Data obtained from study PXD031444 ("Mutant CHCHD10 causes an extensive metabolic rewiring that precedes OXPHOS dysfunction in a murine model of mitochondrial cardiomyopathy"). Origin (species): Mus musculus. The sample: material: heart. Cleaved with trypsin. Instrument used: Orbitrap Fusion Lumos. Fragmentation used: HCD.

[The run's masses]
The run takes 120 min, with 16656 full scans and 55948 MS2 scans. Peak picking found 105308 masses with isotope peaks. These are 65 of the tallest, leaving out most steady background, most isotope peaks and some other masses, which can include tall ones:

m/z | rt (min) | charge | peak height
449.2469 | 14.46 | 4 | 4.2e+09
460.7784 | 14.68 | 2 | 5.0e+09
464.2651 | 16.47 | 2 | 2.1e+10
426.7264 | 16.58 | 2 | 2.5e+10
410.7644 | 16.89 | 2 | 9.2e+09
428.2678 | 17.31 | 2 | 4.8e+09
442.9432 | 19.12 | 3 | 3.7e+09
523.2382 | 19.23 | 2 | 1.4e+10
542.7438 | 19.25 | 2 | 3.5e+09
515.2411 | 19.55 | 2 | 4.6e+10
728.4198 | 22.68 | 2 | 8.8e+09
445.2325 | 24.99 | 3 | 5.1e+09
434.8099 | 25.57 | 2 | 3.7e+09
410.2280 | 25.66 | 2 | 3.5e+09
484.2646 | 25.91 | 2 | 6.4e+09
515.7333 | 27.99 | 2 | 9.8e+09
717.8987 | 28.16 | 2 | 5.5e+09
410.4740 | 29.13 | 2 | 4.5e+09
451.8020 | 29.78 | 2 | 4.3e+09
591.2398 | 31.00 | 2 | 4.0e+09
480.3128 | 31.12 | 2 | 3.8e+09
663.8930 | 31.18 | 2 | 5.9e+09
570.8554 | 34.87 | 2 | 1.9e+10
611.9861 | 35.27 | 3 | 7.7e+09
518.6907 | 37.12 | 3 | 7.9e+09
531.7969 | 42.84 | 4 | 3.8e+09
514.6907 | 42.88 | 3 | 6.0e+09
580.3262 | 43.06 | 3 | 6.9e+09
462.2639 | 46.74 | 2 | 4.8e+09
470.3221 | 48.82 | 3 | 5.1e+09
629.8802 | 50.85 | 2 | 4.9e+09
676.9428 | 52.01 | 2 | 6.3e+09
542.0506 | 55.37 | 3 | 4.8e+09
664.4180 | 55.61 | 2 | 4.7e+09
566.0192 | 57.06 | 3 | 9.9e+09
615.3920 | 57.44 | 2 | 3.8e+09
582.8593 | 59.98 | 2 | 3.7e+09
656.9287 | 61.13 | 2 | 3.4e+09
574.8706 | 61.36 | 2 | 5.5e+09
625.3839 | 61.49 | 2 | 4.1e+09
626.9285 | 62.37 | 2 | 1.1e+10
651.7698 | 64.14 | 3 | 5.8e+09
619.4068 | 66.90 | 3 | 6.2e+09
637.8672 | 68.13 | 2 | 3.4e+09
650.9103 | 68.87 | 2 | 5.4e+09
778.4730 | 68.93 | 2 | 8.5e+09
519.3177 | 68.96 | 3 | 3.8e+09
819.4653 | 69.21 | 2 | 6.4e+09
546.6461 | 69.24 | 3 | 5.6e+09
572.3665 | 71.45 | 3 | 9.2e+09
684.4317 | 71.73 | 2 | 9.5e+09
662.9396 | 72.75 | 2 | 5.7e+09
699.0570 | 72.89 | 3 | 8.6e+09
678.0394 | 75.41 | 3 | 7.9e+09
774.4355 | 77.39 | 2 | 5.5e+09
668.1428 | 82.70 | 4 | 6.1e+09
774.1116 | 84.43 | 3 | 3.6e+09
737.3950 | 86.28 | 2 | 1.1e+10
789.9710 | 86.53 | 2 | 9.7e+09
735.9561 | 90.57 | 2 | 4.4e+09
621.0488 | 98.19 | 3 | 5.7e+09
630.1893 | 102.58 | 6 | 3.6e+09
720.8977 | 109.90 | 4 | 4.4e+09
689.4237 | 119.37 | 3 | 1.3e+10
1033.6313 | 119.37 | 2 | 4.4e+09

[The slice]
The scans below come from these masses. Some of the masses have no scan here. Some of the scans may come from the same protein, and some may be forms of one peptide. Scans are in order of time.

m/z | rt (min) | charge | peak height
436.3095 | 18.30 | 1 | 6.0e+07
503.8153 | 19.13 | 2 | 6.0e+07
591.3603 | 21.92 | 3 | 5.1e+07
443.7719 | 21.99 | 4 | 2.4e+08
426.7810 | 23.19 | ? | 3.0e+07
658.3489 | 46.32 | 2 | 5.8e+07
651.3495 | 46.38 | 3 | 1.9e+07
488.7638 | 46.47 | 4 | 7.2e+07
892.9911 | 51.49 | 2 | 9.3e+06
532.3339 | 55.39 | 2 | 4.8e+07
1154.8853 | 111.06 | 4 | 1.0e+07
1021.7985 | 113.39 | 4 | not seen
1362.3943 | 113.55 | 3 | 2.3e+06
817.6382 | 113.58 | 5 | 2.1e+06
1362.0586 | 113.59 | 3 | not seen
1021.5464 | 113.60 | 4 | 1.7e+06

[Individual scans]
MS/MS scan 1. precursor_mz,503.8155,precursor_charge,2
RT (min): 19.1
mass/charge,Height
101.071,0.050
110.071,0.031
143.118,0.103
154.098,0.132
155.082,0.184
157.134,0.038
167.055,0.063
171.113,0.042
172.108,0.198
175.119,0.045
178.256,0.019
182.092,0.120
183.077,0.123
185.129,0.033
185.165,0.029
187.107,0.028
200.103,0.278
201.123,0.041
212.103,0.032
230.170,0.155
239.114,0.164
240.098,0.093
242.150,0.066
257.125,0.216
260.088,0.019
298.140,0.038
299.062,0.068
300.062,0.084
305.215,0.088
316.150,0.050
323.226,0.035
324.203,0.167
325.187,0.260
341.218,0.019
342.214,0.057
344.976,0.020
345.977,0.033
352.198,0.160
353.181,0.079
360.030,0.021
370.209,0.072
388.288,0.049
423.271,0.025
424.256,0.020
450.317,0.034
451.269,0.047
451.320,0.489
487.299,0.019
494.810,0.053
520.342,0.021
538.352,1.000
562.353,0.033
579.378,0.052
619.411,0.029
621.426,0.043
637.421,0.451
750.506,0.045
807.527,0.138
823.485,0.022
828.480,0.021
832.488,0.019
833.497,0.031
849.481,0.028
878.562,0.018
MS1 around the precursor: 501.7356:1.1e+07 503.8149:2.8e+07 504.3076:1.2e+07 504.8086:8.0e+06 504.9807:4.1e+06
Fragment matches: a1 at 101.071 | int(GL-CO) at 143.118 | int(GL) at 171.113 | a2 at 172.108 | b2-H2O at 182.092 | b2-NH3 at 183.077 | int(VS) at 187.107 | b2 at 200.103 | b3-H2O at 239.114 | b3-NH3 at 240.098 | int(AGL) at 242.150 | b3 at 257.125 | intact tag at 305.215 | int(AGLV) at 341.218 | a4 at 342.214 | b4-H2O at 352.198 | b4-NH3 at 353.181 | b4 at 370.209 | b5-H2O at 451.269 | y1 at 451.320 | p-H2O^2 at 494.810 | y2-H2O at 520.342 | y2 at 538.352 | y3-H2O at 619.411 | y3 at 637.421 | y4 at 750.506 | y5 at 807.527 | y6 at 878.562
Best hit: QAGLVSK[TMTpro]
Confidence: 99%
Protein: Enoyl-CoA hydratase, mitochondrial (Echs1, Q8BH95)

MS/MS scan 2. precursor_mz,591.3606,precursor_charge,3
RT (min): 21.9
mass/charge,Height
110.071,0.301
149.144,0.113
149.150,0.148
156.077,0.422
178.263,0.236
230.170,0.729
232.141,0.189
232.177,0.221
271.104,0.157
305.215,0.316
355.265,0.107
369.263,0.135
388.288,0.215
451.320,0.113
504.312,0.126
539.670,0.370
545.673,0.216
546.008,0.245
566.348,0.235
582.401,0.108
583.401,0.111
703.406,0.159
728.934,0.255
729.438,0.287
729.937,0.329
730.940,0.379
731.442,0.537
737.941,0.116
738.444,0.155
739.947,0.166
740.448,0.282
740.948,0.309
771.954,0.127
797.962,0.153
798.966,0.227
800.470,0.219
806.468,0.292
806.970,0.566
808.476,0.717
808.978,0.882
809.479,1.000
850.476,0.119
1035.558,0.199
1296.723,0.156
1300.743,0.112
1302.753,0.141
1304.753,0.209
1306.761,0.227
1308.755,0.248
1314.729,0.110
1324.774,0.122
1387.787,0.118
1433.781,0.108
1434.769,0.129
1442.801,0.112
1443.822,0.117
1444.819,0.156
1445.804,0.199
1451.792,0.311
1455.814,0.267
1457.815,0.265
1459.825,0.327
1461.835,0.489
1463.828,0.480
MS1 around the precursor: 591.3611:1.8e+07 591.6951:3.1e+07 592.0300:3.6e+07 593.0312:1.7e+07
Fragment matches: imm H at 110.071 | y1 at 156.077 | y2 at 271.104 | intact tag at 305.215 | b1^2 at 369.263 | y3 at 703.406 | y4 at 850.476 | y6 at 1035.558
Best hit: [TMTpro]-K[TMTpro]ANFK[TMTpro]DH
Confidence: 90%
Protein: Enoyl-CoA hydratase, mitochondrial (Echs1, Q8BH95)

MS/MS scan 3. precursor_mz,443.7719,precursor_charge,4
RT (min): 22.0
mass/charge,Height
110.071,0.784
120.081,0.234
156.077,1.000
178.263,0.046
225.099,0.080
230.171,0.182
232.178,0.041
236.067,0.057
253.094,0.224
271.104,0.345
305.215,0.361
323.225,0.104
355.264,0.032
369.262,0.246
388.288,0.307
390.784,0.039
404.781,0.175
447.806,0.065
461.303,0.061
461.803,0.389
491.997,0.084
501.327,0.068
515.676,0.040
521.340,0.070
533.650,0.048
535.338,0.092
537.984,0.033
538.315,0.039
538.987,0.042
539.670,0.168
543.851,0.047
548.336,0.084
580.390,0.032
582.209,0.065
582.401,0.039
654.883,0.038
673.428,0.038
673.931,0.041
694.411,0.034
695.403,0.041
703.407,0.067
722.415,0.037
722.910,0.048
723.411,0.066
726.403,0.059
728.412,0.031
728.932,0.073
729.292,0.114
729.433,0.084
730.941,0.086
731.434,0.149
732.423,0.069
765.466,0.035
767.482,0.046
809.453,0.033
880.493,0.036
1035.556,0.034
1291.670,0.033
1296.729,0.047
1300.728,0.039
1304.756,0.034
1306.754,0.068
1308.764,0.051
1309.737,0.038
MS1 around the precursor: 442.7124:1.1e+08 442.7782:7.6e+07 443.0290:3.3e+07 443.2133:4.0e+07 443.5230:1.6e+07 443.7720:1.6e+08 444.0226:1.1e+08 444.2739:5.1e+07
Same neutral mass as scan 2, at another charge and at about the same time. Recurring here: scan 2's b1^2, y1, y2, y3 and y6.
Fragment matches: imm H at 110.071 | imm F at 120.081 | y1 at 156.077 | y2-H2O at 253.094 | y2 at 271.104 | intact tag at 305.215 | b1^2 at 369.262 | b2^2 at 404.781 | b3^2 at 461.803 | b5^3 at 501.327 | b4^2 at 535.338 | b6^3 at 539.670 | int(K[TMTpro]D) at 548.336 | int(FK[TMTpro]D) at 695.403 | y3 at 703.407 | int(NFK[TMTpro]D) at 809.453 | y6 at 1035.556
Best hit: [TMTpro]-K[TMTpro]ANFK[TMTpro]DH
Confidence: 99%
Protein: Enoyl-CoA hydratase, mitochondrial (Echs1, Q8BH95)

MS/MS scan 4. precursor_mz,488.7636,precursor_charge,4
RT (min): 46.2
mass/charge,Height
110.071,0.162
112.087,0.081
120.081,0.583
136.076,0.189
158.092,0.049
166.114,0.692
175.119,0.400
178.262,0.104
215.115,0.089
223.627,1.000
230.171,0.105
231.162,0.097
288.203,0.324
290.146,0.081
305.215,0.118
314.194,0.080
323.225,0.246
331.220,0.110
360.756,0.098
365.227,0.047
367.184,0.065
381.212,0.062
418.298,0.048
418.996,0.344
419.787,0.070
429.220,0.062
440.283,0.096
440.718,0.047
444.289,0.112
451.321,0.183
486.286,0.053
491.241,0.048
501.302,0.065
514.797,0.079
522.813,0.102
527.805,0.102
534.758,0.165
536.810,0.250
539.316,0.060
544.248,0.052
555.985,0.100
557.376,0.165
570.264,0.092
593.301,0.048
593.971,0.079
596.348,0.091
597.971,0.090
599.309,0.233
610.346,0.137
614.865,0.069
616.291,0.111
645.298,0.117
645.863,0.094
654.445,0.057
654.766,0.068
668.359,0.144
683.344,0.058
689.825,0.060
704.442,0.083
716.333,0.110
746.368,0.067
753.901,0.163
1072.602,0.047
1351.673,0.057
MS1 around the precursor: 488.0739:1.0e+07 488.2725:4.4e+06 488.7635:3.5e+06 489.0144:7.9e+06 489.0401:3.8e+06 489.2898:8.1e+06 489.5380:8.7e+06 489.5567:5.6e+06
Fragment matches: imm R-NH3 at 112.087 | imm F at 120.081 | imm Y at 136.076 | y1-NH3 at 158.092 | y2^2 at 166.114 | y1 at 175.119 | y3-NH3^2 at 215.115 | y3^2 at 223.627 | b1^2 at 231.162 | intact tag at 305.215 | y2-NH3 at 314.194 | y2 at 331.220 | y6^2 at 367.184 | y3-NH3 at 429.220 | y7^2 at 440.718 | b5^2 at 486.286 | y8^2 at 491.241 | b6-H2O^2 at 527.805 | y9^2 at 534.758 | b6^2 at 536.810 | y4-NH3 at 544.248 | b2-NH3 at 557.376 | b7^2 at 610.346 | y10^2 at 616.291 | y5-NH3 at 645.298 | b8^2 at 645.863 | y11^2 at 689.825 | b3-NH3 at 704.442 | y6-NH3 at 716.333 | y12^2 at 746.368 | b10^2 at 753.901
Best hit: [TMTpro]-RLFYSTFATDDRR
Confidence: 99%
Protein: Enoyl-CoA hydratase, mitochondrial (Echs1, Q8BH95)

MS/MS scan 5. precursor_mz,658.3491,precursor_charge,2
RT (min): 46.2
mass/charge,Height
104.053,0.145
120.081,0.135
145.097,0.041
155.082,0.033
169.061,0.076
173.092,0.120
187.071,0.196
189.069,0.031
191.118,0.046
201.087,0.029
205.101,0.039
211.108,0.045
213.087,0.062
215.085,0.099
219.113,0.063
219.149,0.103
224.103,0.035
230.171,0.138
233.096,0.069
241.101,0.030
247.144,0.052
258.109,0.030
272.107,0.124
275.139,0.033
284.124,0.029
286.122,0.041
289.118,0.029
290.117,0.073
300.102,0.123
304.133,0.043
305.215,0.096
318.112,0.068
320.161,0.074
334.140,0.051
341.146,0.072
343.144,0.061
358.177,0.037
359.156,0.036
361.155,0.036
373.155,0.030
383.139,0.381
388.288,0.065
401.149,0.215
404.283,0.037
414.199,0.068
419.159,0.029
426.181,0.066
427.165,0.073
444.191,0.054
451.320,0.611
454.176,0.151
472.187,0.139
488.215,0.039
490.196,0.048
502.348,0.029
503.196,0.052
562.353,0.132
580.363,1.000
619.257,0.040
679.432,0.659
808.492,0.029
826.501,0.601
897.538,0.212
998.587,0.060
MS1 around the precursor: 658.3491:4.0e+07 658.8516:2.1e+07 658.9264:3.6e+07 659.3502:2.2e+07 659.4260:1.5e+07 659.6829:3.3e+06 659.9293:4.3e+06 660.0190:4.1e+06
Fragment matches: imm M at 104.053 | imm F at 120.081 | int(TA-CO) at 145.097 | int(TA-H2O) at 155.082 | b2-H2O at 169.061 | int(TA) at 173.092 | b2 at 187.071 | int(GM) at 189.069 | int(AF-CO) at 191.118 | int(MT-CO) at 205.101 | int(MT-H2O) at 215.085 | int(AF) at 219.113 | int(FV-CO) at 219.149 | int(MT) at 233.096 | int(FV) at 247.144 | int(MTA-H2O) at 286.122 | a3 at 290.117 | b3-H2O at 300.102 | int(MTA) at 304.133 | intact tag at 305.215 | b3 at 318.112 | int(TAF) at 320.161 | int(GMTA) at 361.155 | b4-H2O at 401.149 | b4 at 419.159 | y1 at 451.320 | b5-H2O at 472.187 | b5 at 490.196 | y2-H2O at 562.353 | y2 at 580.363 | b6-H2O at 619.257 | y3 at 679.432 | y4-H2O at 808.492 | y4 at 826.501 | y5 at 897.538 | y6 at 998.587
Best hit: EGMTAFVEK[TMTpro]
Confidence: 99%
Protein: Enoyl-CoA hydratase, mitochondrial (Echs1, Q8BH95)

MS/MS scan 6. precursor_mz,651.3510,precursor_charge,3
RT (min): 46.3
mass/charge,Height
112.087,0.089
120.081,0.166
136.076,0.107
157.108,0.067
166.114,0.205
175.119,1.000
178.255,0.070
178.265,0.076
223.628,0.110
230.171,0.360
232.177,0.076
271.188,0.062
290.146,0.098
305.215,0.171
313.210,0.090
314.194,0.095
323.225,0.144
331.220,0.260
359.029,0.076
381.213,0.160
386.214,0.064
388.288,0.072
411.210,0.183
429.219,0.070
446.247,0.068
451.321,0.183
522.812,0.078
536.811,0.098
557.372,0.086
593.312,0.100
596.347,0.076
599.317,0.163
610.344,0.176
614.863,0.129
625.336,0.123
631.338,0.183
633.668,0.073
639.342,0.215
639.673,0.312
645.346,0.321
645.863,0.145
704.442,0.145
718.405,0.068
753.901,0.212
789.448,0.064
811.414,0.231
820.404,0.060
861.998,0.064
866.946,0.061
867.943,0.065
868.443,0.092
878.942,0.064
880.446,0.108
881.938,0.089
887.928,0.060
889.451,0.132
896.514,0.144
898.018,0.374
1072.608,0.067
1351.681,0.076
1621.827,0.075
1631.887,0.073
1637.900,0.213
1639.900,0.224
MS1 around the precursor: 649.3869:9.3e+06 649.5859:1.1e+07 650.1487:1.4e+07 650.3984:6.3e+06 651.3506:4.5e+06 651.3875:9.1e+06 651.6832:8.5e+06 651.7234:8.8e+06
Same neutral mass as scan 4, in a different charge state and at about the same time. The peaks in common include that scan's b6^2, b7^2, b8^2, b10^2, y1, y2, y2^2 and y3^2.
Fragment matches: imm R-NH3 at 112.087 | imm F at 120.081 | imm Y at 136.076 | y1-H2O at 157.108 | y2^2 at 166.114 | y1 at 175.119 | y3^2 at 223.628 | intact tag at 305.215 | y2-H2O at 313.210 | y2-NH3 at 314.194 | y2 at 331.220 | y3-NH3 at 429.219 | y3 at 446.247 | b6^2 at 536.811 | b2-NH3 at 557.372 | b7^2 at 610.344 | p-H2O^3 at 645.346 | b8^2 at 645.863 | b3-NH3 at 704.442 | b10^2 at 753.901 | b11^2 at 811.414 | b6 at 1072.608 | b11 at 1621.827
Best hit: [TMTpro]-RLFYSTFATDDRR
Confidence: 99%
Protein: Enoyl-CoA hydratase, mitochondrial (Echs1, Q8BH95)

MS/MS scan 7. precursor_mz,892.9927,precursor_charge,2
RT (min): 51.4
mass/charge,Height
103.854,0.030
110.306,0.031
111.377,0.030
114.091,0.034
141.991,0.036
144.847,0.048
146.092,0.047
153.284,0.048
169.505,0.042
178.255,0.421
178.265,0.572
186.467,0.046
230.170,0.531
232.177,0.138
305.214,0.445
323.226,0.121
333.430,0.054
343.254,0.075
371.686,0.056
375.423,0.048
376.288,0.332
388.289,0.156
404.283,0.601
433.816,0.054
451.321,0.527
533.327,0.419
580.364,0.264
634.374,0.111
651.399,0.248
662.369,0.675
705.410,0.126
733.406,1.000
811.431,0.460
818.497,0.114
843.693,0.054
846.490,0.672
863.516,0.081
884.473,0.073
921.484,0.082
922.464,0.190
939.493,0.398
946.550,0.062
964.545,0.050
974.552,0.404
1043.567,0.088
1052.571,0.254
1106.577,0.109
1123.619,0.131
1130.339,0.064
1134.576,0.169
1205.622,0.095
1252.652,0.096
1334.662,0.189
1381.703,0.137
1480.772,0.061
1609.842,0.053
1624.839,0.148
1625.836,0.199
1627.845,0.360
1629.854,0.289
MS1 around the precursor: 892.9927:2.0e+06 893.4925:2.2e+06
Fragment matches: intact tag at 305.214 | a1 at 376.288 | b1 at 404.283 | y1 at 451.321 | b2 at 533.327 | y2 at 580.364 | a3 at 634.374 | y3 at 651.399 | b3 at 662.369 | a4 at 705.410 | b4 at 733.406 | y4 at 811.431 | a5 at 818.497 | b5 at 846.490 | p-NH3^2 at 884.473 | y5-H2O at 921.484 | y5-NH3 at 922.464 | y5 at 939.493 | a6 at 946.550 | b6 at 974.552 | y6 at 1052.571 | y7-NH3 at 1106.577 | y7 at 1123.619 | b7 at 1134.576 | b8 at 1205.622 | y8 at 1252.652 | b9 at 1334.662 | y9 at 1381.703
Best hit: [TMTpro]-VEEAIQC[Carbamidomethyl]AEK[TMTpro]
Confidence: 99%
Protein: Enoyl-CoA hydratase, mitochondrial (Echs1, Q8BH95)

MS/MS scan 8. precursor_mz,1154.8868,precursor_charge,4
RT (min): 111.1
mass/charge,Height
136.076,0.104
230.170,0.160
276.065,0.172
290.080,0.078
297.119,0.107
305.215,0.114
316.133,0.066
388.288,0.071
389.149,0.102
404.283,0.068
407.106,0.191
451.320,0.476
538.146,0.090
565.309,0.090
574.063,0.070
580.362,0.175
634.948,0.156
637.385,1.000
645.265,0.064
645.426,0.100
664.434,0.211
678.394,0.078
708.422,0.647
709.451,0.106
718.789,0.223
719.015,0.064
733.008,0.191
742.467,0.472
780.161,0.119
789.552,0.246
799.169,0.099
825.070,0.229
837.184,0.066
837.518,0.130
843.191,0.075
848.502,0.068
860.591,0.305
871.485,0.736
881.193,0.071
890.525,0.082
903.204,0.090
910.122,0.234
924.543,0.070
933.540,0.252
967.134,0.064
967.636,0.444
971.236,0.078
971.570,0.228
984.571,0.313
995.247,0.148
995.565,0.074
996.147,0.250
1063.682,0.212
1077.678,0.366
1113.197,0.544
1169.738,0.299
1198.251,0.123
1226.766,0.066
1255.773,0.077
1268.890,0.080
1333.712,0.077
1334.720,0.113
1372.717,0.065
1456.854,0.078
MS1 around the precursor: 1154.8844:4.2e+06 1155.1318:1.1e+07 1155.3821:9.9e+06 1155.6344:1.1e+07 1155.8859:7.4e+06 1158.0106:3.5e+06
Fragment matches: imm Y at 136.076 | int(C[Carbamidomethyl]D) at 276.065 | int(C[Carbamidomethyl]E) at 290.080 | intact tag at 305.215 | int(C[Carbamidomethyl]DI) at 389.149 | b1 at 404.283 | int(MC[Carbamidomethyl]D) at 407.106 | y1 at 451.320 | int(MMC[Carbamidomethyl]D) at 538.146 | b8^3 at 574.063 | y2 at 580.362 | b3^2 at 634.948 | y3 at 637.385 | b10^3 at 645.426 | b11^3 at 664.434 | y4 at 708.422 | b12^3 at 718.789 | b5^2 at 733.008 | b13^3 at 742.467 | b14^3 at 780.161 | b6^2 at 789.552 | b15^3 at 799.169 | b7^2 at 825.070 | b17^3 at 837.184 | b17^3 iso1 at 837.518 | b8^2 at 860.591 | y5 at 871.485 | b18^3 at 890.525 | b9^2 at 910.122 | b19^3 at 933.540 | b10^2 at 967.636 | b20^3 at 971.236 | b20^3 iso1 at 971.570 | y6 at 984.571 | b11^2 at 996.147 | b12^2 at 1077.678 | b13^2 at 1113.197 | b14^2 at 1169.738 | b15^2 at 1198.251 | b16^2 at 1226.766 | b3 at 1268.890 | y9 at 1372.717
Best hit: [TMTpro]-VK[TMTpro]K[TMTpro]PVIAAVN[Deamidated]GYALGGGC[Carbamidomethyl]ELAMMC[Carbamidomethyl]DIIYAGEK[TMTpro]
Confidence: 98%
Protein: Enoyl-CoA hydratase, mitochondrial (Echs1, Q8BH95)

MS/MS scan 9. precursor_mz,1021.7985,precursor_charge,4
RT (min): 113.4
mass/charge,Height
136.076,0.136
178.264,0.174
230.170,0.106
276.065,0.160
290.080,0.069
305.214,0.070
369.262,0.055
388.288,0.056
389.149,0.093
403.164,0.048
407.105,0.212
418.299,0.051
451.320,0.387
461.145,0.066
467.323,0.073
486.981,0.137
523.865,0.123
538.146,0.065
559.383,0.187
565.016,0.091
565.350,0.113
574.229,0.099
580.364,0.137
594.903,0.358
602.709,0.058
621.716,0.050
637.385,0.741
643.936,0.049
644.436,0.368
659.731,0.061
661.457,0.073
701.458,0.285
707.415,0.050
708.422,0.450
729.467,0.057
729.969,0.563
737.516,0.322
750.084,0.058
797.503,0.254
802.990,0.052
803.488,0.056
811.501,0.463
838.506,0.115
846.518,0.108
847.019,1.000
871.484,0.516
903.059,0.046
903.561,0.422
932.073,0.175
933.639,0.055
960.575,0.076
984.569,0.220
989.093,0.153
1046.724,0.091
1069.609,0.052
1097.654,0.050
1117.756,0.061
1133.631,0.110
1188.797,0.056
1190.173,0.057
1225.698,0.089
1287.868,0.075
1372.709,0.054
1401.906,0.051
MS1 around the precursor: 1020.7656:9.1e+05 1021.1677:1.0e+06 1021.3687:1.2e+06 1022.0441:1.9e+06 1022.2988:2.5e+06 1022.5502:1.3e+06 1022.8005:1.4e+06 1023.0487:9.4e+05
Relative to scan 8, this peptide measures about 532.35 Da lighter. Shared peaks include scan 8's y1, y2, y3, y4, y5, y6 and y9. Moved by the same mass, divided by the ion's charge: that scan's b10^2 to 701.458 (b8^2 here), b11^2 to 729.969 (b9^2 here), b12^2 to 811.501 (b10^2 here), b13^2 to 847.019 (b11^2 here), b14^2 to 903.561 (b12^2 here).
Fragment matches: imm Y at 136.076 | int(C[Carbamidomethyl]D) at 276.065 | int(C[Carbamidomethyl]E) at 290.080 | intact tag at 305.214 | b1^2 at 369.262 | int(C[Carbamidomethyl]DI) at 389.149 | int(C[Carbamidomethyl]EL) at 403.164 | int(MC[Carbamidomethyl]D) at 407.105 | y1 at 451.320 | b3^2 at 467.323 | b4^2 at 523.865 | int(MMC[Carbamidomethyl]D) at 538.146 | b5^2 at 559.383 | y2 at 580.364 | b6^2 at 594.903 | y3 at 637.385 | b7^2 at 644.436 | b8^2 at 701.458 | y4 at 708.422 | b9^2 at 729.969 | b1 at 737.516 | b10-NH3^2 at 802.990 | b10-NH3^2 iso1 at 803.488 | b10^2 at 811.501 | b11-NH3^2 at 838.506 | b11^2 at 847.019 | y5 at 871.484 | b12^2 at 903.561 | b13^2 at 932.073 | b3 at 933.639 | b14^2 at 960.575 | y6 at 984.569 | b15^2 at 989.093 | b4 at 1046.724 | y7 at 1097.654 | b5 at 1117.756 | b17^2 at 1133.631 | b6 at 1188.797 | b18^2 at 1190.173 | b19^2 at 1225.698 | b7 at 1287.868 | y9 at 1372.709 | b8 at 1401.906
Best hit: [TMTpro]-K[TMTpro]PVIAAVNGYALGGGC[Carbamidomethyl]ELAMMC[Carbamidomethyl]DIIYAGEK[TMTpro]
Confidence: 99%
Protein: Enoyl-CoA hydratase, mitochondrial (Echs1, Q8BH95)

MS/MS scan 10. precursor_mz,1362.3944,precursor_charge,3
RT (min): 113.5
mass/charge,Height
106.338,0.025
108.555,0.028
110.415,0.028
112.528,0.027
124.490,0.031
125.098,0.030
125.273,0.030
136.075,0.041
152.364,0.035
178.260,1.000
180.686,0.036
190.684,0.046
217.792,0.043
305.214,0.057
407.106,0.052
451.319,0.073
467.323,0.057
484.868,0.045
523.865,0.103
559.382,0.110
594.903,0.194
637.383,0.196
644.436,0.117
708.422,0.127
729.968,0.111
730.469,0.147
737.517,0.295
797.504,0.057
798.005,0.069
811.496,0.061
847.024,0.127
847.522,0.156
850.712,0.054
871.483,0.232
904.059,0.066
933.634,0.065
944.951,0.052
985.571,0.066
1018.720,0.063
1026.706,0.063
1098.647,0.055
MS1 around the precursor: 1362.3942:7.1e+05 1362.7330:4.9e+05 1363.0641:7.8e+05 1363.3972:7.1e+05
Fragment matches: imm Y at 136.075 | intact tag at 305.214 | int(MC[Carbamidomethyl]D) at 407.106 | y1 at 451.319 | b3^2 at 467.323 | b4^2 at 523.865 | b5^2 at 559.382 | b6^2 at 594.903 | y3 at 637.383 | b7^2 at 644.436 | y4 at 708.422 | b9^2 at 729.968 | b9^2 iso1 at 730.469 | b1 at 737.517 | b10^2 at 811.496 | b11^2 at 847.024 | b11^2 iso1 at 847.522 | y5 at 871.483 | b3 at 933.634
Best hit: [TMTpro]-K[TMTpro]PVIAAVNGYALGGGC[Carbamidomethyl]ELAMMC[Carbamidomethyl]DIIYAGEK[TMTpro] isolated at M+1
Confidence: 90%
Protein: Enoyl-CoA hydratase, mitochondrial (Echs1, Q8BH95)

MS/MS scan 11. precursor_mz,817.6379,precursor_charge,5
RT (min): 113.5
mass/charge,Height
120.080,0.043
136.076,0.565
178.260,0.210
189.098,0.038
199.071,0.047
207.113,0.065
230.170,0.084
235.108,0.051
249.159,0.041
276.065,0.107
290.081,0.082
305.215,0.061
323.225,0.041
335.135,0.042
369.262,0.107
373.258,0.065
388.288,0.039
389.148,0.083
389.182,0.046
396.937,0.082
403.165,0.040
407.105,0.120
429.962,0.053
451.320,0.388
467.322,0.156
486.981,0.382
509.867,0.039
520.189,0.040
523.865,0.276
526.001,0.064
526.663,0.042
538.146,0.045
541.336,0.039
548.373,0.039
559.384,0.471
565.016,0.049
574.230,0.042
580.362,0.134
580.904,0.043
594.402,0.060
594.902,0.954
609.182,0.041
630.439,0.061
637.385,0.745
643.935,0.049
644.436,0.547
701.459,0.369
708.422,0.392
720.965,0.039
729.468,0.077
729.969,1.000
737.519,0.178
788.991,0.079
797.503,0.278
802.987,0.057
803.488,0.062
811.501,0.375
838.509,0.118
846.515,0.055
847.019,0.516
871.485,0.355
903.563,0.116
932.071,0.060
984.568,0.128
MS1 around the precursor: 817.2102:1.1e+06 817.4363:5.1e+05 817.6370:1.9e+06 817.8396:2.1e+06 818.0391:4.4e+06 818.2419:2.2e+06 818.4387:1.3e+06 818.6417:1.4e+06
The same neutral mass as scan 9, in a different charge state and at about the same time. Recurring here: that scan's b12^2, b13^2, y1, y2, y3, y4, y5 and y6.
Fragment matches: imm Y at 136.076 | int(YA-CO) at 207.113 | int(YA) at 235.108 | int(C[Carbamidomethyl]D) at 276.065 | int(C[Carbamidomethyl]E) at 290.081 | intact tag at 305.215 | int(NGY) at 335.135 | b1^2 at 369.262 | int(C[Carbamidomethyl]DI) at 389.148 | int(C[Carbamidomethyl]EL) at 403.165 | int(MC[Carbamidomethyl]D) at 407.105 | y1 at 451.320 | b3^2 at 467.322 | int(MC[Carbamidomethyl]DI) at 520.189 | b4^2 at 523.865 | int(MMC[Carbamidomethyl]D) at 538.146 | b5^2 at 559.384 | y2 at 580.362 | b6^2 at 594.902 | y3 at 637.385 | b7^2 at 644.436 | b8^2 at 701.459 | y4 at 708.422 | b9-H2O^2 at 720.965 | b9^2 at 729.969 | b1 at 737.519 | b10-NH3^2 at 802.987 | b10-NH3^2 iso1 at 803.488 | b10^2 at 811.501 | b11-NH3^2 at 838.509 | b11^2 at 847.019 | y5 at 871.485 | b12^2 at 903.563 | b13^2 at 932.071 | y6 at 984.568
Best hit: [TMTpro]-K[TMTpro]PVIAAVNGYALGGGC[Carbamidomethyl]ELAMMC[Carbamidomethyl]DIIYAGEK[TMTpro]
Confidence: 99%
Protein: Enoyl-CoA hydratase, mitochondrial (Echs1, Q8BH95)

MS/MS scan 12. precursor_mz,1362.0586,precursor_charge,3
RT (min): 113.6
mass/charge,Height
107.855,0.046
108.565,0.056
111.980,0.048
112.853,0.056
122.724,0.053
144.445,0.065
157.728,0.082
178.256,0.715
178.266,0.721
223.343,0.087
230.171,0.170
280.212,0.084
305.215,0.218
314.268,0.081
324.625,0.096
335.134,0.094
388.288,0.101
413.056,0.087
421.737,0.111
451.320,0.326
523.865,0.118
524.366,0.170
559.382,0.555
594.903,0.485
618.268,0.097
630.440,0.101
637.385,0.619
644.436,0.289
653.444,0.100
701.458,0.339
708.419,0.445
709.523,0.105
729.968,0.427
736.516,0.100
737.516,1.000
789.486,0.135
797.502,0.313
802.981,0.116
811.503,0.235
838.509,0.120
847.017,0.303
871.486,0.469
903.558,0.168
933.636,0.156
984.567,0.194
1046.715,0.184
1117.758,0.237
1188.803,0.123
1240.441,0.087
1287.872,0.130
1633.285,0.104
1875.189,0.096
Same neutral mass as scan 11, in a different charge state and at about the same time. The peaks in common include scan 11's b10^2, b11^2, b12^2, y1, y3, y4, y5 and y6.
Fragment matches: intact tag at 305.215 | int(NGY) at 335.134 | y1 at 451.320 | b4^2 at 523.865 | b5^2 at 559.382 | b6^2 at 594.903 | y3 at 637.385 | b7^2 at 644.436 | b8^2 at 701.458 | y4 at 708.419 | a1 at 709.523 | b9^2 at 729.968 | b1 at 737.516 | b10-NH3^2 at 802.981 | b10^2 at 811.503 | b11-NH3^2 at 838.509 | b11^2 at 847.017 | y5 at 871.486 | b12^2 at 903.558 | b3 at 933.636 | y6 at 984.567 | b4 at 1046.715 | b5 at 1117.758 | b6 at 1188.803 | b7 at 1287.872
Best hit: [TMTpro]-K[TMTpro]PVIAAVNGYALGGGC[Carbamidomethyl]ELAMMC[Carbamidomethyl]DIIYAGEK[TMTpro]
Confidence: 99%
Protein: Enoyl-CoA hydratase, mitochondrial (Echs1, Q8BH95)

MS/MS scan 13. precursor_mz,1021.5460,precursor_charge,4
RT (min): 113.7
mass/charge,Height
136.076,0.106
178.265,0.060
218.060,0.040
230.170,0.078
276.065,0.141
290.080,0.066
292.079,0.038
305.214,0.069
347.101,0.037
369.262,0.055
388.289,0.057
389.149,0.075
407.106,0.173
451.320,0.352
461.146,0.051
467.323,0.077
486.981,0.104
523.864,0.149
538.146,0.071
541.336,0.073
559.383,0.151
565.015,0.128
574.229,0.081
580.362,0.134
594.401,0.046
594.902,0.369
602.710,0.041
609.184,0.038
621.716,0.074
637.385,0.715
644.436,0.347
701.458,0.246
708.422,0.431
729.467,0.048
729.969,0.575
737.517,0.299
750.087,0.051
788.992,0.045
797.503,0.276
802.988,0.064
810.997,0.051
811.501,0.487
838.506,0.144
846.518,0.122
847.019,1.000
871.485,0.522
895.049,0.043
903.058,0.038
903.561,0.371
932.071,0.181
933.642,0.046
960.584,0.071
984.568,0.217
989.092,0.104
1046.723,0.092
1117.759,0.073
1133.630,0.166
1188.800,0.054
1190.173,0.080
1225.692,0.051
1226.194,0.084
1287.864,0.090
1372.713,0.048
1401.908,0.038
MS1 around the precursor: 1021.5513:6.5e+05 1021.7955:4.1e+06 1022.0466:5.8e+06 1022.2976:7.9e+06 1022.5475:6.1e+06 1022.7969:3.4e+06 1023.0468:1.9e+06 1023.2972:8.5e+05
Fragment matches: none made
Best hit: no peptide assigned

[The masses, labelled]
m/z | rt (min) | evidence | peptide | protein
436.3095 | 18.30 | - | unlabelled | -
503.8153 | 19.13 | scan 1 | QAGLVSK[TMTpro] | Echs1
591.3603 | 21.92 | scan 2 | [TMTpro]-K[TMTpro]ANFK[TMTpro]DH | Echs1
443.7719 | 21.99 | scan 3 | [TMTpro]-K[TMTpro]ANFK[TMTpro]DH | Echs1
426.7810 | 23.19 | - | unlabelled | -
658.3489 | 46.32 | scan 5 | EGMTAFVEK[TMTpro] | Echs1
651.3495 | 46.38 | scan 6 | [TMTpro]-RLFYSTFATDDRR | Echs1
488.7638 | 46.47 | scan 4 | [TMTpro]-RLFYSTFATDDRR | Echs1
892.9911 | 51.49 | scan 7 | [TMTpro]-VEEAIQC[Carbamidomethyl]AEK[TMTpro] | Echs1
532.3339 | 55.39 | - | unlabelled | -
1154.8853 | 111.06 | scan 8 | [TMTpro]-VK[TMTpro]K[TMTpro]PVIAAVN[Deamidated]GYALGGGC[Carbamidomethyl]ELAMMC[Carbamidomethyl]DIIYAGEK[TMTpro] | Echs1
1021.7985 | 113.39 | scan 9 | [TMTpro]-K[TMTpro]PVIAAVNGYALGGGC[Carbamidomethyl]ELAMMC[Carbamidomethyl]DIIYAGEK[TMTpro] | Echs1
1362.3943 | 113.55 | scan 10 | [TMTpro]-K[TMTpro]PVIAAVNGYALGGGC[Carbamidomethyl]ELAMMC[Carbamidomethyl]DIIYAGEK[TMTpro] isolated at M+1 | Echs1
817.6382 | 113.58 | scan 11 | [TMTpro]-K[TMTpro]PVIAAVNGYALGGGC[Carbamidomethyl]ELAMMC[Carbamidomethyl]DIIYAGEK[TMTpro] | Echs1
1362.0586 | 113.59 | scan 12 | [TMTpro]-K[TMTpro]PVIAAVNGYALGGGC[Carbamidomethyl]ELAMMC[Carbamidomethyl]DIIYAGEK[TMTpro] | Echs1
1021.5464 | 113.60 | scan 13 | unlabelled | -

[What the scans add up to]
- Scans 1, 2, 3, 4, 5, 6, 7, 8, 9, 10, 11 and 12: 7 peptides of Enoyl-CoA hydratase, mitochondrial (Echs1, Q8BH95). These scans cover residues 126-157, 205-211, 219-228, 261-282 and 284-290 of its 290 residues.